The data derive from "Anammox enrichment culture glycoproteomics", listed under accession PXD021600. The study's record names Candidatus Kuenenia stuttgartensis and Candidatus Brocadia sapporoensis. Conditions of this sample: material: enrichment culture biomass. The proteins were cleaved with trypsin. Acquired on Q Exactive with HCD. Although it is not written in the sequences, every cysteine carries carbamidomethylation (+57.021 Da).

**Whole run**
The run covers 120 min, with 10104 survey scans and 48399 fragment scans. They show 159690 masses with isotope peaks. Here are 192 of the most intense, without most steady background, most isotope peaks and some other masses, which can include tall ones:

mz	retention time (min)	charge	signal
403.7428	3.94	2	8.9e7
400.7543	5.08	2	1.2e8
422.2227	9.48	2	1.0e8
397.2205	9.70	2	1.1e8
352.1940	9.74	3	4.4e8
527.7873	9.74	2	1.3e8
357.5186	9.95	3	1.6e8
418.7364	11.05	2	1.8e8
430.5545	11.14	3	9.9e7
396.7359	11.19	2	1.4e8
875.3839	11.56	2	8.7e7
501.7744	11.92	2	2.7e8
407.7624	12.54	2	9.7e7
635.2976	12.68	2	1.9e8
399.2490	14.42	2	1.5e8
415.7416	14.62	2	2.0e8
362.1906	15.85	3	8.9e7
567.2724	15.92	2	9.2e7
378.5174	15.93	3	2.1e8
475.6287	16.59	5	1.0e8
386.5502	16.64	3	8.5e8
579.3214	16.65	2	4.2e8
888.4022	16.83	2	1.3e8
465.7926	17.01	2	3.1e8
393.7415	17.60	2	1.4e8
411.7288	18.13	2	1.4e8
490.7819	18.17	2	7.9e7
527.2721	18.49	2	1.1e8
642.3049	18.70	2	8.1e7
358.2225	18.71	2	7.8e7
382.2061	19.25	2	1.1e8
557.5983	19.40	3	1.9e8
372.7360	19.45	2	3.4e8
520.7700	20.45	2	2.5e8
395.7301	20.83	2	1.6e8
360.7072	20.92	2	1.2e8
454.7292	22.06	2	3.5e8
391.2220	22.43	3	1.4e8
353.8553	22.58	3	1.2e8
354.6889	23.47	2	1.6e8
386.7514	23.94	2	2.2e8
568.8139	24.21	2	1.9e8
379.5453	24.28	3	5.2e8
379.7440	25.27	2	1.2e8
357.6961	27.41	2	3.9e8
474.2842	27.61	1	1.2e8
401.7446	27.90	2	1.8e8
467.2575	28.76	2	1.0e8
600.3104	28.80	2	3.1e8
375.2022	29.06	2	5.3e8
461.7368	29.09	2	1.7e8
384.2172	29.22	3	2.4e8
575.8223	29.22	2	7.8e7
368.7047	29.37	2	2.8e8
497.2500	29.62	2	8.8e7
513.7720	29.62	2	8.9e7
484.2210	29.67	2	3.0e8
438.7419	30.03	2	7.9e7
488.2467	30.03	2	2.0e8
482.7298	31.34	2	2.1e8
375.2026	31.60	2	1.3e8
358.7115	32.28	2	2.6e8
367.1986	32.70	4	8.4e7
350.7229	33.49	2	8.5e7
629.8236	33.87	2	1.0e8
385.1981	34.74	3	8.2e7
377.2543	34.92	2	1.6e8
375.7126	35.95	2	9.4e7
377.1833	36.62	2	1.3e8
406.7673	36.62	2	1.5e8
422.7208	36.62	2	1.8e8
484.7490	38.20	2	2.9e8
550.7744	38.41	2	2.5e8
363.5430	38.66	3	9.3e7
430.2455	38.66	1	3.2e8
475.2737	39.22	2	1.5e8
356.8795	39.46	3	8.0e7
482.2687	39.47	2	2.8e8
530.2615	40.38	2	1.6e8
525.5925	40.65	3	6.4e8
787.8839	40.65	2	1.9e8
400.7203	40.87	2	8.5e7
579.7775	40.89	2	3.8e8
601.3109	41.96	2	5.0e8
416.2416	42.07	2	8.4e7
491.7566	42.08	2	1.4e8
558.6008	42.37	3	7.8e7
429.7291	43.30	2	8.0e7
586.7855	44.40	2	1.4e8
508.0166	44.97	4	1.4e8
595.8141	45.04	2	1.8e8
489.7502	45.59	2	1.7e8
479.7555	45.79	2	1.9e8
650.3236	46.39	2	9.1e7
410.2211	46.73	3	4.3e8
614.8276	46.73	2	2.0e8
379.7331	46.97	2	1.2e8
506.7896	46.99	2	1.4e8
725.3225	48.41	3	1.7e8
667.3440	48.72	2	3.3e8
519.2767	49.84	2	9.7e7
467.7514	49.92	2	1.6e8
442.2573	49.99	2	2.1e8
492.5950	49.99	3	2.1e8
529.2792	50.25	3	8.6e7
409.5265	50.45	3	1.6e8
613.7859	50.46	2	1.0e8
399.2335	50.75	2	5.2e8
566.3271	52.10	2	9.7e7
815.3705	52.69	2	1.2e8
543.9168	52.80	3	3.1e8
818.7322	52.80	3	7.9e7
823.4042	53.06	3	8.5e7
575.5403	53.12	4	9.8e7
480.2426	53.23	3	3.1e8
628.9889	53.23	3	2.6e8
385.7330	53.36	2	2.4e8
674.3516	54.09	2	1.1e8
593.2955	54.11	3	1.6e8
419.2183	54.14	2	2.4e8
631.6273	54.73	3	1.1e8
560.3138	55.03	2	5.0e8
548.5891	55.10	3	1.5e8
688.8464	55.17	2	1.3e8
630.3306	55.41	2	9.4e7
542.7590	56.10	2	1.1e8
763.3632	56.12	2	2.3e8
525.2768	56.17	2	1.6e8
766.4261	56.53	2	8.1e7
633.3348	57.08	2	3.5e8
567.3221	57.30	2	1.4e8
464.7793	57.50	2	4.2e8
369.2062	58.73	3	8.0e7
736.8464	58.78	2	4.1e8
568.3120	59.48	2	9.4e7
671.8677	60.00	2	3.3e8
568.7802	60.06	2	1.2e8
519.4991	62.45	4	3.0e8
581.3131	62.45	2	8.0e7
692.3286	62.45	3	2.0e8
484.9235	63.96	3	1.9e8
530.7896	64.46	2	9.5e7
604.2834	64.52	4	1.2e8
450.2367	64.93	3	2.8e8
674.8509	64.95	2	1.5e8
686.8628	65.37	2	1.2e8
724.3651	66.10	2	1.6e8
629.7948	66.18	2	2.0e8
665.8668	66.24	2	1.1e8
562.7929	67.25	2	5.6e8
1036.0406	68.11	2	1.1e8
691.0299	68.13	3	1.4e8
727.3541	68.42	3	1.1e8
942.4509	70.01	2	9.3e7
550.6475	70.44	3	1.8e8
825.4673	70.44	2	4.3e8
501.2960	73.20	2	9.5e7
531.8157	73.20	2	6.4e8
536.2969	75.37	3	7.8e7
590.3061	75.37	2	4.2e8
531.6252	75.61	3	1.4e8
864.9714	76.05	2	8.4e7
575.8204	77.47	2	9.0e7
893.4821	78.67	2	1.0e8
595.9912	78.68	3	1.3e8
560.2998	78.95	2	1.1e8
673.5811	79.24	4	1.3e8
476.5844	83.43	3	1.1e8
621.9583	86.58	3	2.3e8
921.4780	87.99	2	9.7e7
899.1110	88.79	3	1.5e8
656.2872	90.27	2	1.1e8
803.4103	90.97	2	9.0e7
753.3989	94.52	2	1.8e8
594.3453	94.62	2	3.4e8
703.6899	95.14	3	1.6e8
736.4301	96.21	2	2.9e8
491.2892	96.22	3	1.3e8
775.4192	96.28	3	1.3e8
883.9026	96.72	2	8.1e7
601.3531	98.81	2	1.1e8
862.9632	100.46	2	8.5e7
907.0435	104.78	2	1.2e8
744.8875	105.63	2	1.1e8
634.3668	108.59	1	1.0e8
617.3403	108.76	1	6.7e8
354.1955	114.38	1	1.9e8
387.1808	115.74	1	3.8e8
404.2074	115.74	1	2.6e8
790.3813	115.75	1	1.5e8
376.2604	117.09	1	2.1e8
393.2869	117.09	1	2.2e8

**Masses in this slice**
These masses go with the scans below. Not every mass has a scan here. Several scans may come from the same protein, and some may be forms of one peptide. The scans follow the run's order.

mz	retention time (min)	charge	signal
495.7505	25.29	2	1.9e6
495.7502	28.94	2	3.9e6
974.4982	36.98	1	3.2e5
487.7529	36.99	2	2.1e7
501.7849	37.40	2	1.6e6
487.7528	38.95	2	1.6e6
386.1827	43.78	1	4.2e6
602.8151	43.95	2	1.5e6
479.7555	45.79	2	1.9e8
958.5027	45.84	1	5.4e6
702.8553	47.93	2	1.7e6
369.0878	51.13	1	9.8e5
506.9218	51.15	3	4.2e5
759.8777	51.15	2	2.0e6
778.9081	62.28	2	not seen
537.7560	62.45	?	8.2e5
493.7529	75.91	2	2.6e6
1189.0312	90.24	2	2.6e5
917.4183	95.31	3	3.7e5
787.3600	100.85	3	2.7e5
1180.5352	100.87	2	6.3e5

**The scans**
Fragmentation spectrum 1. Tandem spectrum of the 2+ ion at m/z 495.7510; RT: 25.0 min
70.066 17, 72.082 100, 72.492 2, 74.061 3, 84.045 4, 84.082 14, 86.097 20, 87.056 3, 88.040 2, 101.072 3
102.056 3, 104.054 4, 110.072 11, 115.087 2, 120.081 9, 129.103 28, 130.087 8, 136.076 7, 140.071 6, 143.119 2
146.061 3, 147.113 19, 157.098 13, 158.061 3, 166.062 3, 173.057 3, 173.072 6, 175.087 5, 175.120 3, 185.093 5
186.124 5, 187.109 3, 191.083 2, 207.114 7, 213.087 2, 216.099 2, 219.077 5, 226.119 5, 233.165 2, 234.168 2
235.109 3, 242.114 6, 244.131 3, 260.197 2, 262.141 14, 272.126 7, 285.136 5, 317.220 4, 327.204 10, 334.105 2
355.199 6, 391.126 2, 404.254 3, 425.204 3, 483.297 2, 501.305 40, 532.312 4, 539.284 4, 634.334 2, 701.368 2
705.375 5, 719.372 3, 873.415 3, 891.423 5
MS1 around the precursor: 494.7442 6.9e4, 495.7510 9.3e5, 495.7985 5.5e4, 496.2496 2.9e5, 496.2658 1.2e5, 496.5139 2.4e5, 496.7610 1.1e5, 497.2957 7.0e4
Possible peptides:
  VGDW(+31.99)PSGIK | fairly high
Peaks accounted for:
72.082 → imm V
501.305 → y5
129.103 → a2
86.097 → imm L/I
147.113 → y1
70.066 → imm P
84.082 → imm K-17
157.098 → b2
130.087 → y1-17
272.126 → b3
355.199 → internal PSGI
242.114 → internal PSG
185.093 → internal PS
891.423 → y8
317.220 → y3
404.254 → y4
173.057 → internal GD
873.415 → y8-18
244.131 → a3
719.372 → y6
701.368 → y6-18
334.105 → internal DW(+31.99)
391.126 → internal GDW(+31.99)
483.297 → y5-18
88.040 → imm D
260.197 → y2

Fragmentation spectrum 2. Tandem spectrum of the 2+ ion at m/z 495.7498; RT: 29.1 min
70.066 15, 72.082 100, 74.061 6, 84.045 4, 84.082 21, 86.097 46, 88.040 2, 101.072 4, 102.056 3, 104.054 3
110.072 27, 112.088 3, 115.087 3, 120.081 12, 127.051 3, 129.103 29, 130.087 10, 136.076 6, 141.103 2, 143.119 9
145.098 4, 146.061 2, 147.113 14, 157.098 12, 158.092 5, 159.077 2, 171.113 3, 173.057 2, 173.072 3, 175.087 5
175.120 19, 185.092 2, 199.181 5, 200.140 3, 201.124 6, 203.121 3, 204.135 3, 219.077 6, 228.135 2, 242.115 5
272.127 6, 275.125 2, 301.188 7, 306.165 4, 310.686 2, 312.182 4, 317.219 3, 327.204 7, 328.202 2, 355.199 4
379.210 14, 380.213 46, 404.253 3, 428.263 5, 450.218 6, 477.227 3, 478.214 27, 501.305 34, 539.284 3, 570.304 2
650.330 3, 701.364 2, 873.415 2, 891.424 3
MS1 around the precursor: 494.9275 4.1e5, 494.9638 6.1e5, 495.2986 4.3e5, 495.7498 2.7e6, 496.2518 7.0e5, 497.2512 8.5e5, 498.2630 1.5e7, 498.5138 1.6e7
The same precursor as scan 1, but 4 min later. The peaks in common include scan 1's b2, b3, y1, y3, y4, y5 and y8.
Possible peptides:
  VGDW(+31.99)PSGIK | fairly high
Peaks accounted for:
72.082 → imm V
86.097 → imm L/I
501.305 → y5
129.103 → a2
84.082 → imm K-17
70.066 → imm P
147.113 → y1
157.098 → b2
130.087 → y1-17
143.119 → internal GI-28
272.127 → b3
242.115 → internal PSG
355.199 → internal PSGI
404.253 → y4
317.219 → y3
891.424 → y8
171.113 → internal GI
873.415 → y8-18
185.092 → internal PS
173.057 → internal GD
88.040 → imm D
701.364 → y6-18

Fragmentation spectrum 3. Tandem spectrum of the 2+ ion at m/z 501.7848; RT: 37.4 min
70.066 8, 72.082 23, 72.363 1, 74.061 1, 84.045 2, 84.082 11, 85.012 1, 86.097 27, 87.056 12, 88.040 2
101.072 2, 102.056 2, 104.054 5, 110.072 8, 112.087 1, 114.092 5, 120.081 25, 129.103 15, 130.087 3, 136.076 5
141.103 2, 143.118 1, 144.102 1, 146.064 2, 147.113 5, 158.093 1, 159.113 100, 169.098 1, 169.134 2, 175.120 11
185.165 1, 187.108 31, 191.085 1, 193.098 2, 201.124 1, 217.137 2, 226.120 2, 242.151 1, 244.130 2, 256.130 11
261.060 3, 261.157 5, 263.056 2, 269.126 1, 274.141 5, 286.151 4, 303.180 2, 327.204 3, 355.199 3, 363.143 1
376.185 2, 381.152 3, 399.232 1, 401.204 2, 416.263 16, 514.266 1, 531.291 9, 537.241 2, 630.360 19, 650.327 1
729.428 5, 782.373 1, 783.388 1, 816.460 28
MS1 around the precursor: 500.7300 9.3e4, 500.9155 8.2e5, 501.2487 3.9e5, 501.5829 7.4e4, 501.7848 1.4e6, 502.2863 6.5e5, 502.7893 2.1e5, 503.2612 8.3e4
Possible peptides:
  SVSVVDIQR | high
Peaks accounted for:
159.113 → a2
187.108 → b2
816.460 → y7
86.097 → imm L/I
72.082 → imm V
630.360 → y5
416.263 → y3
256.130 → b3-18
175.120 → y1
531.291 → y4
274.141 → b3
729.428 → y6
286.151 → y2-17
355.199 → b4-18
84.045 → imm Q-17
401.204 → internal SVVD
303.180 → y2
101.072 → imm Q
88.040 → imm D
242.151 → internal IQ
112.087 → imm R-17
399.232 → y3-17
158.093 → y1-17
169.098 → b2-18
514.266 → y4-17

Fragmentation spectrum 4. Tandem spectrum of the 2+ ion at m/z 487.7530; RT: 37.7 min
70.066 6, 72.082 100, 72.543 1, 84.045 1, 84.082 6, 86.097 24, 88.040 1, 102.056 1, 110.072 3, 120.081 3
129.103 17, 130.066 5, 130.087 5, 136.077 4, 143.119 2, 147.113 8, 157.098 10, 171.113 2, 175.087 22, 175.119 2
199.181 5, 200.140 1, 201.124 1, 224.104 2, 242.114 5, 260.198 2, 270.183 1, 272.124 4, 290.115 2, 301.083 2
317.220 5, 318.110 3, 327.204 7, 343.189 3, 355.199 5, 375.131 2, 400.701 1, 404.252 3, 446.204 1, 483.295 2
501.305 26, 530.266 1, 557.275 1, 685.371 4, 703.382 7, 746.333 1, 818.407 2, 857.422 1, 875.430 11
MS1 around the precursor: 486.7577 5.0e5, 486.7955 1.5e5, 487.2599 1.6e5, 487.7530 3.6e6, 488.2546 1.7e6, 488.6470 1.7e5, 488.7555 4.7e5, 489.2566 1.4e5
Relative to scan 2, the neutral mass is about 15.99 Da lighter. Recurring here: scan 2's b2, b3, y1, y3, y4 and y5. Moved by the same mass: scan 2's y8 to 875.430.
Possible peptides:
  VGDW(+15.99)PSGIK | fairly high
Peaks accounted for:
72.082 → imm V
501.305 → y5
86.097 → imm L/I
129.103 → a2
875.430 → y8
157.098 → b2
147.113 → y1
703.382 → y6
70.066 → imm P
84.082 → imm K-17
317.220 → y3
242.114 → internal PSG
355.199 → internal PSGI
130.087 → y1-17
272.124 → b3
685.371 → y6-18
404.252 → y4
343.189 → y6-18^2
318.110 → internal DW(+15.99)
290.115 → internal DW(+15.99)-28
818.407 → y7
375.131 → internal GDW(+15.99)
171.113 → internal GI
483.295 → y5-18
260.198 → y2
143.119 → internal GI-28
224.104 → internal PSG-18
857.422 → y8-18
400.701 → y7-18^2
88.040 → imm D

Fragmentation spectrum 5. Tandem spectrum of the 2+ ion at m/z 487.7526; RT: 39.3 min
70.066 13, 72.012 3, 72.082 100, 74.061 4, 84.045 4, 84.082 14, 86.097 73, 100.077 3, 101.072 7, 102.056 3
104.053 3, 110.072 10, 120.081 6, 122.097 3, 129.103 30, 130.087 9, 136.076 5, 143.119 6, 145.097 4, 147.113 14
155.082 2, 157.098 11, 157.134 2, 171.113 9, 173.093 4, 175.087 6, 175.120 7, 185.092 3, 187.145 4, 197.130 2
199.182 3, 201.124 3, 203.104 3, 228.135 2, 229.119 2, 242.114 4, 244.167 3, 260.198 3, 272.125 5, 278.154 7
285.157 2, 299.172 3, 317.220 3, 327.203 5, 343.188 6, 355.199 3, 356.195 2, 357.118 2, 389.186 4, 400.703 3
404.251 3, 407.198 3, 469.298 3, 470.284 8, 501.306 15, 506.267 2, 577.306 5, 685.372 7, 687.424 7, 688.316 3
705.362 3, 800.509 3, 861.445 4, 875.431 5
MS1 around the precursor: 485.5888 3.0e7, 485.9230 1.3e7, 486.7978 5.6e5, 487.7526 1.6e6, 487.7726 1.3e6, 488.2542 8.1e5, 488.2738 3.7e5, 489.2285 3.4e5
The same precursor as scan 4, but 2 min later. The peaks in common include scan 4's b2, b3, y1, y2, y3, y4, y5 and y8.
Possible peptides:
  VGDW(+15.99)PSGIK | medium
Peaks accounted for:
72.082 → imm V
86.097 → imm L/I
129.103 → a2
501.306 → y5
147.113 → y1
84.082 → imm K-17
70.066 → imm P
157.098 → b2
171.113 → internal GI
130.087 → y1-17
685.372 → y6-18
143.119 → internal GI-28
343.188 → y6-18^2
875.431 → y8
272.125 → b3
242.114 → internal PSG
355.199 → internal PSGI
400.703 → y7-18^2
260.198 → y2
185.092 → internal PS
404.251 → y4
317.220 → y3

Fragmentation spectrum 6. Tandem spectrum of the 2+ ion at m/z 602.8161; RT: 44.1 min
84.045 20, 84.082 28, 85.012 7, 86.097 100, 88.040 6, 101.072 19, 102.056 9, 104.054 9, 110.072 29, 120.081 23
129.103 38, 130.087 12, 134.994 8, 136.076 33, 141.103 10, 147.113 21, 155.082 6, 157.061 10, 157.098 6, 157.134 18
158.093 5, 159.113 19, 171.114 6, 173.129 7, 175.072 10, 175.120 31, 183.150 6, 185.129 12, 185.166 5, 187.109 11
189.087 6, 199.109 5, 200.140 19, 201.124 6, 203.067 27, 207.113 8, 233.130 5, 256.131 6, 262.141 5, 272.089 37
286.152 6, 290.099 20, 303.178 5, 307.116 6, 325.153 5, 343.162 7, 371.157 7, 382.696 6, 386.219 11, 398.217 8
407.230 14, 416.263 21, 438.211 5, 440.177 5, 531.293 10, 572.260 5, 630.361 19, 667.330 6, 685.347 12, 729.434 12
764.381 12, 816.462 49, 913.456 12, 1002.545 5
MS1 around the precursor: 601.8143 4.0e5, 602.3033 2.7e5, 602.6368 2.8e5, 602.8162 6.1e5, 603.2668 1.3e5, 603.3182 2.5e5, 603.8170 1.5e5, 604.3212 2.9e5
Against scan 3, the neutral mass is about 202.06 Da heavier. Shared peaks include that scan's y1, y2, y3, y4, y5, y6 and y7.
Possible peptides:
  SDSVSVVDIQR | high
Peaks accounted for:
86.097 → imm L/I
816.462 → y7
272.089 → b3-18
175.120 → y1
203.067 → b2
416.263 → y3
290.099 → b3
84.045 → imm Q-17
630.361 → y5
101.072 → imm Q
729.434 → y6
175.072 → a2
531.293 → y4
371.157 → b4-18
88.040 → imm D
286.152 → y2-17
1002.545 → y9
158.093 → y1-17
303.178 → y2

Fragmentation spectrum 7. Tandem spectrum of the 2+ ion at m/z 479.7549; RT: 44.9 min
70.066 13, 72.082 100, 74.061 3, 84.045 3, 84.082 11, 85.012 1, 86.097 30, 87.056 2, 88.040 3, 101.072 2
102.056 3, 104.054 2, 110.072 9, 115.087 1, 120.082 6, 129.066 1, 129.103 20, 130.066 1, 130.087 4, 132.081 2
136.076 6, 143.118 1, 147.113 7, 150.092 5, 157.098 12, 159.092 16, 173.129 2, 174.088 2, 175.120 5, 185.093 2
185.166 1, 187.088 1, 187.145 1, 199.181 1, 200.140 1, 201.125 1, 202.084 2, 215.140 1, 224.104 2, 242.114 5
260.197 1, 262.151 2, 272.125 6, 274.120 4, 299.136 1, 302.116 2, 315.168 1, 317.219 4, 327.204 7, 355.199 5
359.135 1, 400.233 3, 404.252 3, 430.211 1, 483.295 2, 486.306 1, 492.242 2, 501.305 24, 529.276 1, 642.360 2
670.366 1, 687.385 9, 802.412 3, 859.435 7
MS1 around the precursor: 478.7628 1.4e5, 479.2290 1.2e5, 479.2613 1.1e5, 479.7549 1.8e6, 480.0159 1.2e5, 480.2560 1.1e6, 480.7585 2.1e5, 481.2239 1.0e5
Relative to scan 4, the neutral mass is about 16.00 Da lighter. The peaks in common include that scan's b2, b3, y1, y2, y3, y4 and y5. Shifted by that mass: scan 4's y6 to 687.385, y7 to 802.412, y8 to 859.435.
Possible peptides:
  VGDWPSGIK | high
Peaks accounted for:
72.082 → imm V
86.097 → imm L/I
501.305 → y5
129.103 → a2
159.092 → imm W
70.066 → imm P
157.098 → b2
84.082 → imm K-17
687.385 → y6
859.435 → y8
147.113 → y1
272.125 → b3
355.199 → internal PSGI
242.114 → internal PSG
274.120 → internal DW-28
317.219 → y3
130.087 → y1-17
404.252 → y4
802.412 → y7
88.040 → imm D
185.093 → internal PS
302.116 → internal DW
483.295 → y5-18
224.104 → internal PSG-18
359.135 → internal GDW
260.197 → y2

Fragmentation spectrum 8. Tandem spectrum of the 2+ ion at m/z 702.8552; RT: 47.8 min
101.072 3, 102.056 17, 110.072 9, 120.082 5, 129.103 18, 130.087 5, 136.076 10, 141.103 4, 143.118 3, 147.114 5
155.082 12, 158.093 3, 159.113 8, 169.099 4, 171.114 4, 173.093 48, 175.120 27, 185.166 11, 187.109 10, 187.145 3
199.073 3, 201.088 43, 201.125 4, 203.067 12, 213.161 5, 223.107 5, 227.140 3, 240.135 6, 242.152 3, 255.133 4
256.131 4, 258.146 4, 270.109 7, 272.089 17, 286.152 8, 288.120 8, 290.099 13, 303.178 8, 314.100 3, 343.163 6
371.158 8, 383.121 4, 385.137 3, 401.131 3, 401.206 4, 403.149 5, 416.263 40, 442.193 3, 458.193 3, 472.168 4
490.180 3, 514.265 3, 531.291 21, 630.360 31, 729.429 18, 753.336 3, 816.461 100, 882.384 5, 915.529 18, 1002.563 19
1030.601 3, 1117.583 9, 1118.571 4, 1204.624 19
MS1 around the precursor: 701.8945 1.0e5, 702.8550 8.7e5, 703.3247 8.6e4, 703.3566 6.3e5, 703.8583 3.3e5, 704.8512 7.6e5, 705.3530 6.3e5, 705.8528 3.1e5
Against scan 6, this peptide measures about 200.08 Da heavier. The peaks in common include that scan's y1, y2, y3, y4, y5, y6, y7 and y9. Moved by the same mass: that scan's b2 to 403.149 (b4 here), b3 to 490.180 (b5 here).
Possible peptides:
  AESDSVSVVDIQR | high
Peaks accounted for:
816.461 → y7
173.093 → a2
201.088 → b2
416.263 → y3
630.360 → y5
175.120 → y1
531.291 → y4
1002.563 → y9
1204.624 → y11
915.529 → y8
729.429 → y6
272.089 → internal SDS-18
102.056 → imm E
290.099 → internal SDS
203.067 → internal SD
187.109 → internal SV
1117.583 → y10
303.178 → y2
286.152 → y2-17
288.120 → b3
159.113 → internal SV-28
270.109 → b3-18
403.149 → b4
401.206 → internal SVVD
169.099 → internal SV-18
472.168 → b5-18
490.180 → b5
158.093 → y1-17
101.072 → imm Q
242.152 → internal IQ
514.265 → y4-17
385.137 → b4-18

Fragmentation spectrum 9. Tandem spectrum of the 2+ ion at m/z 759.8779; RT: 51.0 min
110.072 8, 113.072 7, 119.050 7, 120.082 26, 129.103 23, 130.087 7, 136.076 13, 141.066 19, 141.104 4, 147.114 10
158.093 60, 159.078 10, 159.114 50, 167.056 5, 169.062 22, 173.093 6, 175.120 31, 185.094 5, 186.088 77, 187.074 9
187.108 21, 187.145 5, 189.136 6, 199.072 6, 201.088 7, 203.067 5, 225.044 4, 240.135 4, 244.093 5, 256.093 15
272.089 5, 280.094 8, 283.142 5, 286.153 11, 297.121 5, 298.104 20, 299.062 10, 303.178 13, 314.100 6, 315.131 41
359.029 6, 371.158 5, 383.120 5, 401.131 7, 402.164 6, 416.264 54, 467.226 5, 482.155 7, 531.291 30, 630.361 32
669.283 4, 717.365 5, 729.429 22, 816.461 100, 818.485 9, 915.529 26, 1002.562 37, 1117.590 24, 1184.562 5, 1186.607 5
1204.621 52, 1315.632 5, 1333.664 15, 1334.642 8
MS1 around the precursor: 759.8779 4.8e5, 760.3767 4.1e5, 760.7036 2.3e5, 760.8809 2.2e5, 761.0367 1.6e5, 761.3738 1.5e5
Relative to scan 8, this peptide measures about 114.05 Da heavier. Recurring here: that scan's y4, y5, y6, y7, y8, y9, y10 and y11. Shifted by that mass: that scan's b2 to 315.131 (b3 here), b3 to 402.164 (b4 here).
Possible peptides:
  NAESDSVSVVDIQR | high
Peaks accounted for:
816.461 → y7
186.088 → b2
158.093 → a2
416.264 → y3
1204.621 → y11
159.114 → internal SV-28
315.131 → b3
1002.562 → y9
630.361 → y5
175.120 → y1
531.291 → y4
915.529 → y8
1117.590 → y10
729.429 → y6
169.062 → b2-17
187.108 → internal SV
298.104 → b3-17
1333.664 → y12
303.178 → y2
286.153 → y2-17
201.088 → internal AE
173.093 → internal AE-28
402.164 → b4
203.067 → internal SD
1186.607 → y11-18
297.121 → b3-18

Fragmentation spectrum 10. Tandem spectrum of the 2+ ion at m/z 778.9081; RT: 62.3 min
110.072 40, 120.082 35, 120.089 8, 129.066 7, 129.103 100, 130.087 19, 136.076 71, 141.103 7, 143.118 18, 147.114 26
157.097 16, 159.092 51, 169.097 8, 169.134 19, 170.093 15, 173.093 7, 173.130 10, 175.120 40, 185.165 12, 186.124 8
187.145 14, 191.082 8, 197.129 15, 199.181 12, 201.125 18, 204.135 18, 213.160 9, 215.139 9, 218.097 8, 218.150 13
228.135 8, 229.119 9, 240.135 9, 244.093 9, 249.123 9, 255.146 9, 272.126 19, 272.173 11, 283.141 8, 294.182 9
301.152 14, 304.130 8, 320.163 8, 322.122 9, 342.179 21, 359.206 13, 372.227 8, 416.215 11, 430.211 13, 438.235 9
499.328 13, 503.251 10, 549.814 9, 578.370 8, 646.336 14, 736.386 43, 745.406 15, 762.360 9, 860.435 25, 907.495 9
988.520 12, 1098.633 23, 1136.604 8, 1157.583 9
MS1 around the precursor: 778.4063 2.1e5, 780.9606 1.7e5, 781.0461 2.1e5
Possible peptides:
  VGDWPSGIKISPDGK with an M+1 precursor | fairly high
Peaks accounted for:
129.103 → a2
159.092 → imm W
147.114 → y1
1098.633 → y11
272.126 → b3
130.087 → y1-17
204.135 → y2
157.097 → b2
301.152 → y3-18
416.215 → y4
503.251 → y5
549.814 → y11^2
186.124 → y2-18

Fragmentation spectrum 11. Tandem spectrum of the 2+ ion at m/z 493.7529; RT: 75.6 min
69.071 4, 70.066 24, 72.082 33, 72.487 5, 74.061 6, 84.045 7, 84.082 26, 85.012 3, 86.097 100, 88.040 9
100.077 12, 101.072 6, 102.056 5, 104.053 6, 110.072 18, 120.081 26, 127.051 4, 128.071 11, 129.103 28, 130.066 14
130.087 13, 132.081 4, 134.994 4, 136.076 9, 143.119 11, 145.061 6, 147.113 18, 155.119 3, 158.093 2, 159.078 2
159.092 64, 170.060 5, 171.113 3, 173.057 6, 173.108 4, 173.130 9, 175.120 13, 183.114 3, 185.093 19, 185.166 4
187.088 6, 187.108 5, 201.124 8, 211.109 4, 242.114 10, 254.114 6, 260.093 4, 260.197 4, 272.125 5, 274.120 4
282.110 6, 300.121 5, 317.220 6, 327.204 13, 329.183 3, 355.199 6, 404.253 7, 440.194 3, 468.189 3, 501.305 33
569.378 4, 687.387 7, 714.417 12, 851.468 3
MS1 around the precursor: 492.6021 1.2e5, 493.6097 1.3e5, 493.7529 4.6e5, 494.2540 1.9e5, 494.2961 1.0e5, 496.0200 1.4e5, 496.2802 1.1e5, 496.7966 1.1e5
Against scan 7, this peptide measures about 28.00 Da heavier. The peaks in common include that scan's y1, y2, y3, y4, y5 and y6. Shifted by that mass: scan 7's b2 to 185.093, b3 to 300.121.
Possible peptides:
  (+27.99)-VGDWPSGIK | medium
Peaks accounted for:
86.097 → imm L/I
159.092 → imm W
501.305 → y5
72.082 → imm V
129.103 → y1-18
84.082 → imm K-17
70.066 → imm P
185.093 → b2
147.113 → y1
130.087 → y1-17
100.077 → a1
143.119 → internal GI-28
128.071 → b1
242.114 → internal PSG
88.040 → imm D
687.387 → y6
404.253 → y4
355.199 → internal PSGI
317.220 → y3
282.110 → b3-18
145.061 → internal SG
173.057 → internal GD
300.121 → b3
272.125 → a3
260.197 → y2
127.051 → internal SG-18
468.189 → b4-18
171.113 → internal GI

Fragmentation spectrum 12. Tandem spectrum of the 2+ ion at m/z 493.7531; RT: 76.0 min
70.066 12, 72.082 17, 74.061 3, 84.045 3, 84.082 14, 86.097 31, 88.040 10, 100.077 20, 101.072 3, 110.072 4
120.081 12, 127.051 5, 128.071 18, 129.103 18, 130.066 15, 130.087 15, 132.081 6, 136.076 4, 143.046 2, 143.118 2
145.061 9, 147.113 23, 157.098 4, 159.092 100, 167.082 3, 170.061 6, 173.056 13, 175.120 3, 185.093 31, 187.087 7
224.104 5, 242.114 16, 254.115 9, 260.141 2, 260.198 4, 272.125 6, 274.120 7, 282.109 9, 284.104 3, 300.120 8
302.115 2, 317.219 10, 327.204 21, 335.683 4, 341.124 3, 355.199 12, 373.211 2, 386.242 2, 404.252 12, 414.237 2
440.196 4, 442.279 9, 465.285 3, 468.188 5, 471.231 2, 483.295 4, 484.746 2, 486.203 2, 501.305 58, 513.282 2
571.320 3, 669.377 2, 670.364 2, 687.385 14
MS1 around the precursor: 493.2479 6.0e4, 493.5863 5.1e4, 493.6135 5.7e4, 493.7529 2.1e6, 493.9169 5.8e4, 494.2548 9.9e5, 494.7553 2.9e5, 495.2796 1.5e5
Relative to scan 7, this peptide measures about 28.00 Da heavier. Recurring here: that scan's y1, y2, y3, y4, y5 and y6. Moved by the same mass: scan 7's b2 to 185.093, b3 to 300.120.
Possible peptides:
  (+27.99)-VGDWPSGIK | fairly high
Peaks accounted for:
159.092 → imm W
501.305 → y5
185.093 → b2
86.097 → imm L/I
147.113 → y1
100.077 → a1
129.103 → y1-18
128.071 → b1
72.082 → imm V
242.114 → internal PSG
130.087 → y1-17
687.385 → y6
84.082 → imm K-17
173.056 → internal GD
404.252 → y4
355.199 → internal PSGI
70.066 → imm P
88.040 → imm D
317.219 → y3
282.109 → b3-18
145.061 → internal SG
300.120 → b3
274.120 → internal DW-28
272.125 → a3
127.051 → internal SG-18
468.188 → b4-18
224.104 → internal PSG-18
335.683 → y6-17^2
157.098 → a2
483.295 → y5-18
260.198 → y2
167.082 → b2-18
669.377 → y6-18
302.115 → internal DW
670.364 → y6-17
484.746 → precursor-18^2
386.242 → y4-18
486.203 → b4

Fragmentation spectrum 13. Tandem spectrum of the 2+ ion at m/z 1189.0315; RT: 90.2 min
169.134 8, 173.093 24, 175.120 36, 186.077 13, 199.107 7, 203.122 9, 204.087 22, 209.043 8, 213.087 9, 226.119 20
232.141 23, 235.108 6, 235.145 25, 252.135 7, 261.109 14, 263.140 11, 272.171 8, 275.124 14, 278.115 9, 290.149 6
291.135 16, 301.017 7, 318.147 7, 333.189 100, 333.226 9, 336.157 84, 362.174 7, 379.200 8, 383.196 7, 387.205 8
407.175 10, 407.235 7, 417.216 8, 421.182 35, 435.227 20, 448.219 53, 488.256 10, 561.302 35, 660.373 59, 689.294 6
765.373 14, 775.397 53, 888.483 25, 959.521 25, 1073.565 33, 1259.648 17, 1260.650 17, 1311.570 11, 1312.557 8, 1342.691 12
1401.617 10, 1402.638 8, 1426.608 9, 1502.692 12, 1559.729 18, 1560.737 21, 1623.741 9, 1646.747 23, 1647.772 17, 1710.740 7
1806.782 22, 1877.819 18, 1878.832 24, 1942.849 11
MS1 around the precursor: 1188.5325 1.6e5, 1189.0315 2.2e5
Possible peptides:
  TAYVACSGCM(+15.99)WNAIDVIDTGR with an M+1 precursor | high
Peaks accounted for:
333.189 → y3
336.157 → b3
660.373 → y6
775.397 → y7
448.219 → y4
175.120 → y1
561.302 → y5
1073.565 → y10
235.145 → internal YV-28
888.483 → y8
959.521 → y9
173.093 → b2
232.141 → y2
1560.737 → y14-64 M+1
435.227 → b4
1559.729 → y14-64
1260.650 → y11 M+1
1259.648 → y11
1342.691 → y12-64
263.140 → internal YV
488.256 → b5-18
1623.741 → y14
417.216 → b4-18
318.147 → b3-18
235.108 → internal AY

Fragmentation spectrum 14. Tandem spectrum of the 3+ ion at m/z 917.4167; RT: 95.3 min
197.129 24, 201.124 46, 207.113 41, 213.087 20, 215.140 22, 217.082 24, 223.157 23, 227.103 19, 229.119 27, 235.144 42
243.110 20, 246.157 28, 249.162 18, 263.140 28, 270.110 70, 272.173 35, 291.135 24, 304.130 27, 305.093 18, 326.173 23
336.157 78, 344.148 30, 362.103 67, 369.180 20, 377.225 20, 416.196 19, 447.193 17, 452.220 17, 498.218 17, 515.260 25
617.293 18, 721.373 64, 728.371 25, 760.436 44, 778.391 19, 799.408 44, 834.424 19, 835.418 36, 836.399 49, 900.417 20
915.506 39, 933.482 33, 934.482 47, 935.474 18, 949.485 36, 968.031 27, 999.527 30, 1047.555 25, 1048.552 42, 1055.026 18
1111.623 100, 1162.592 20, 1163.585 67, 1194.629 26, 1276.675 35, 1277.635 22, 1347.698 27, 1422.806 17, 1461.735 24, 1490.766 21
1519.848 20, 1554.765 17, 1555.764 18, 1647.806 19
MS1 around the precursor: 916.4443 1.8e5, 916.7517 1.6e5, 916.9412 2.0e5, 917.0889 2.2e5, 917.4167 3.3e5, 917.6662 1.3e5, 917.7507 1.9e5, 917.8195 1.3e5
Possible peptides:
  TAYVACSGCMWNAIDVIDTGRMEK with an M+2 precursor | fairly high
Peaks accounted for:
336.157 → b3
1163.585 → y10
721.373 → y6
836.399 → y7
1048.552 → y9
949.485 → y8
1276.675 → y11
1347.698 → y12
1461.735 → y13
1647.806 → y14
305.093 → internal CSG

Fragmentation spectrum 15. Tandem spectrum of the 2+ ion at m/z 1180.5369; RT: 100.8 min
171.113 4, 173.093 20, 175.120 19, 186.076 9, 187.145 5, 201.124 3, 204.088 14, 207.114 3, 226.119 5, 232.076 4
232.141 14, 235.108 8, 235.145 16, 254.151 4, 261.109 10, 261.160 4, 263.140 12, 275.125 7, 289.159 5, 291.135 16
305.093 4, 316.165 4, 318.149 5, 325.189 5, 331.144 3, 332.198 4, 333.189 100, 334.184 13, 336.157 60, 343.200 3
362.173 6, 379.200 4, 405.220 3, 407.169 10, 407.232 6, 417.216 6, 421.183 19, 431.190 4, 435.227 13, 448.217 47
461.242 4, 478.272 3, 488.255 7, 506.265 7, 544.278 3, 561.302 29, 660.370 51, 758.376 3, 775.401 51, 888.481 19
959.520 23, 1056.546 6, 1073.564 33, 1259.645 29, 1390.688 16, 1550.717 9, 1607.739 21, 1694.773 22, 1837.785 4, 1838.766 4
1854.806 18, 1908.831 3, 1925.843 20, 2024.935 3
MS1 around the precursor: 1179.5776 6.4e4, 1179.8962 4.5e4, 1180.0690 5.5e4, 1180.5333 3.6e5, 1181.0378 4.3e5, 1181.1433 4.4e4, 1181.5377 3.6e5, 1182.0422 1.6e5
Possible peptides:
  TAYVACSGCMWNAIDVIDTGR | high
Peaks accounted for:
333.189 → y3
336.157 → b3
660.370 → y6
775.401 → y7
448.217 → y4
1073.564 → y10
1259.645 → y11
561.302 → y5
959.520 → y9
1694.773 → y15
1607.739 → y14
173.093 → b2
1925.843 → y17
888.481 → y8
175.120 → y1
1854.806 → y16
235.145 → internal YV-28
1390.688 → y12
232.141 → y2
435.227 → b4
263.140 → internal YV
1550.717 → y13
235.108 → internal AY
506.265 → b5
488.255 → b5-18
407.232 → a4
417.216 → b4-18
1056.546 → y10-17
318.149 → b3-18
1837.785 → y16-17
305.093 → internal CSG
232.076 → internal AC
316.165 → y3-17
171.113 → internal VA
431.190 → y4-17
207.114 → internal AY-28
478.272 → a5
758.376 → y7-17
331.144 → internal VAC
544.278 → y5-17

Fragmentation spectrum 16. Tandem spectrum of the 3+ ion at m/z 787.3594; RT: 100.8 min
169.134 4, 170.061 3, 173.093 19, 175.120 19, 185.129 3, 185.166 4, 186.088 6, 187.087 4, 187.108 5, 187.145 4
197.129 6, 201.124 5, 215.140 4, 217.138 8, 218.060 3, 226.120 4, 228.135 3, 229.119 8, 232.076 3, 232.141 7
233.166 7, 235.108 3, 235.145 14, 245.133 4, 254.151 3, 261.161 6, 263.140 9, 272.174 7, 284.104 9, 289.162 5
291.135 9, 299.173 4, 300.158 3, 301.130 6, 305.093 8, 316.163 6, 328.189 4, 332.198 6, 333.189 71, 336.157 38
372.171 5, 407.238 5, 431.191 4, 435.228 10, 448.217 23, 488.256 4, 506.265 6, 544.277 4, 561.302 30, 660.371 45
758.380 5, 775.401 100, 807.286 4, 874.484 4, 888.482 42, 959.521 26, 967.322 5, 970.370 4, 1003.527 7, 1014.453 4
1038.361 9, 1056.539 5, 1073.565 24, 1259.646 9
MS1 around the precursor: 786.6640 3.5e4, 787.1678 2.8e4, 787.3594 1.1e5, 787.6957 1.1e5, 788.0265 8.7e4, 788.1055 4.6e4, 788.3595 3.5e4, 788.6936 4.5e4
The same neutral mass as scan 15, at another charge and at about the same time. Shared peaks include scan 15's y4, y5, y6, y7, y8, y9, y10 and y11.
Possible peptides:
  TAYVACSGCMWNAIDVIDTGR | high
Peaks accounted for:
775.401 → y7
333.189 → y3
660.371 → y6
888.482 → y8
336.157 → b3
561.302 → y5
959.521 → y9
1073.565 → y10
448.217 → y4
173.093 → b2
175.120 → y1
235.145 → internal YV-28
435.228 → b4
1259.646 → y11
263.140 → internal YV
229.119 → internal ID
305.093 → internal CSG
232.141 → y2
301.130 → internal WN
316.163 → y3-17
506.265 → b5
186.088 → internal NA
201.124 → internal ID-28
372.171 → internal WNA
1056.539 → y10-17
328.189 → internal IDV
488.256 → b5-18
299.173 → internal NAI
431.191 → y4-17
544.277 → y5-17
300.158 → internal AID
235.108 → internal AY
185.129 → internal AI
232.076 → internal AC
218.060 → internal GC

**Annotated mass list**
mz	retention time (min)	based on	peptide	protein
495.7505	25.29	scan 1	VGDW(+31.99)PSGIK	kuste2859
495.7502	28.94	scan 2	VGDW(+31.99)PSGIK	kuste2859
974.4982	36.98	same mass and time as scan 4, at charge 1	VGDW(+15.99)PSGIK	kuste2859
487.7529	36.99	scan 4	VGDW(+15.99)PSGIK	kuste2859
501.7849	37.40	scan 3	SVSVVDIQR	kuste2859
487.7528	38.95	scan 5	VGDW(+15.99)PSGIK (uncertain)	kuste2859, if the peptide is right
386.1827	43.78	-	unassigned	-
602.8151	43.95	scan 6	SDSVSVVDIQR	kuste2859
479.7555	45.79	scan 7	VGDWPSGIK	kuste2859
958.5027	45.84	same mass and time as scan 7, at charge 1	VGDWPSGIK	kuste2859
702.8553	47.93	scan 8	AESDSVSVVDIQR	kuste2859
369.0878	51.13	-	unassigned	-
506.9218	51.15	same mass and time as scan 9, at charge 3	NAESDSVSVVDIQR	kuste2859
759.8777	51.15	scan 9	NAESDSVSVVDIQR	kuste2859
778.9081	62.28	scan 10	VGDWPSGIKISPDGK with an M+1 precursor	kuste2859
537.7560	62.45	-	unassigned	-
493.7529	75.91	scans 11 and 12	(+27.99)-VGDWPSGIK	kuste2859
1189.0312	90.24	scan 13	TAYVACSGCM(+15.99)WNAIDVIDTGR with an M+1 precursor	kuste2859
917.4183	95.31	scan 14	TAYVACSGCMWNAIDVIDTGRMEK with an M+2 precursor	kuste2859
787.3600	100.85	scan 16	TAYVACSGCMWNAIDVIDTGR	kuste2859
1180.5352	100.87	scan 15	TAYVACSGCMWNAIDVIDTGR	kuste2859

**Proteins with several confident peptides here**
- Scans 1, 2, 3, 4, 6, 7, 8, 9, 10, 12, 13, 14, 15 and 16: 8 peptides of Hydrazine synthase subunit beta (kuste2859, Q1Q0T4, Kuenenia stuttgartiensis). These scans cover residues 107-120 and 129-167 of its 386 residues. Scans 5 and 11 may belong here too.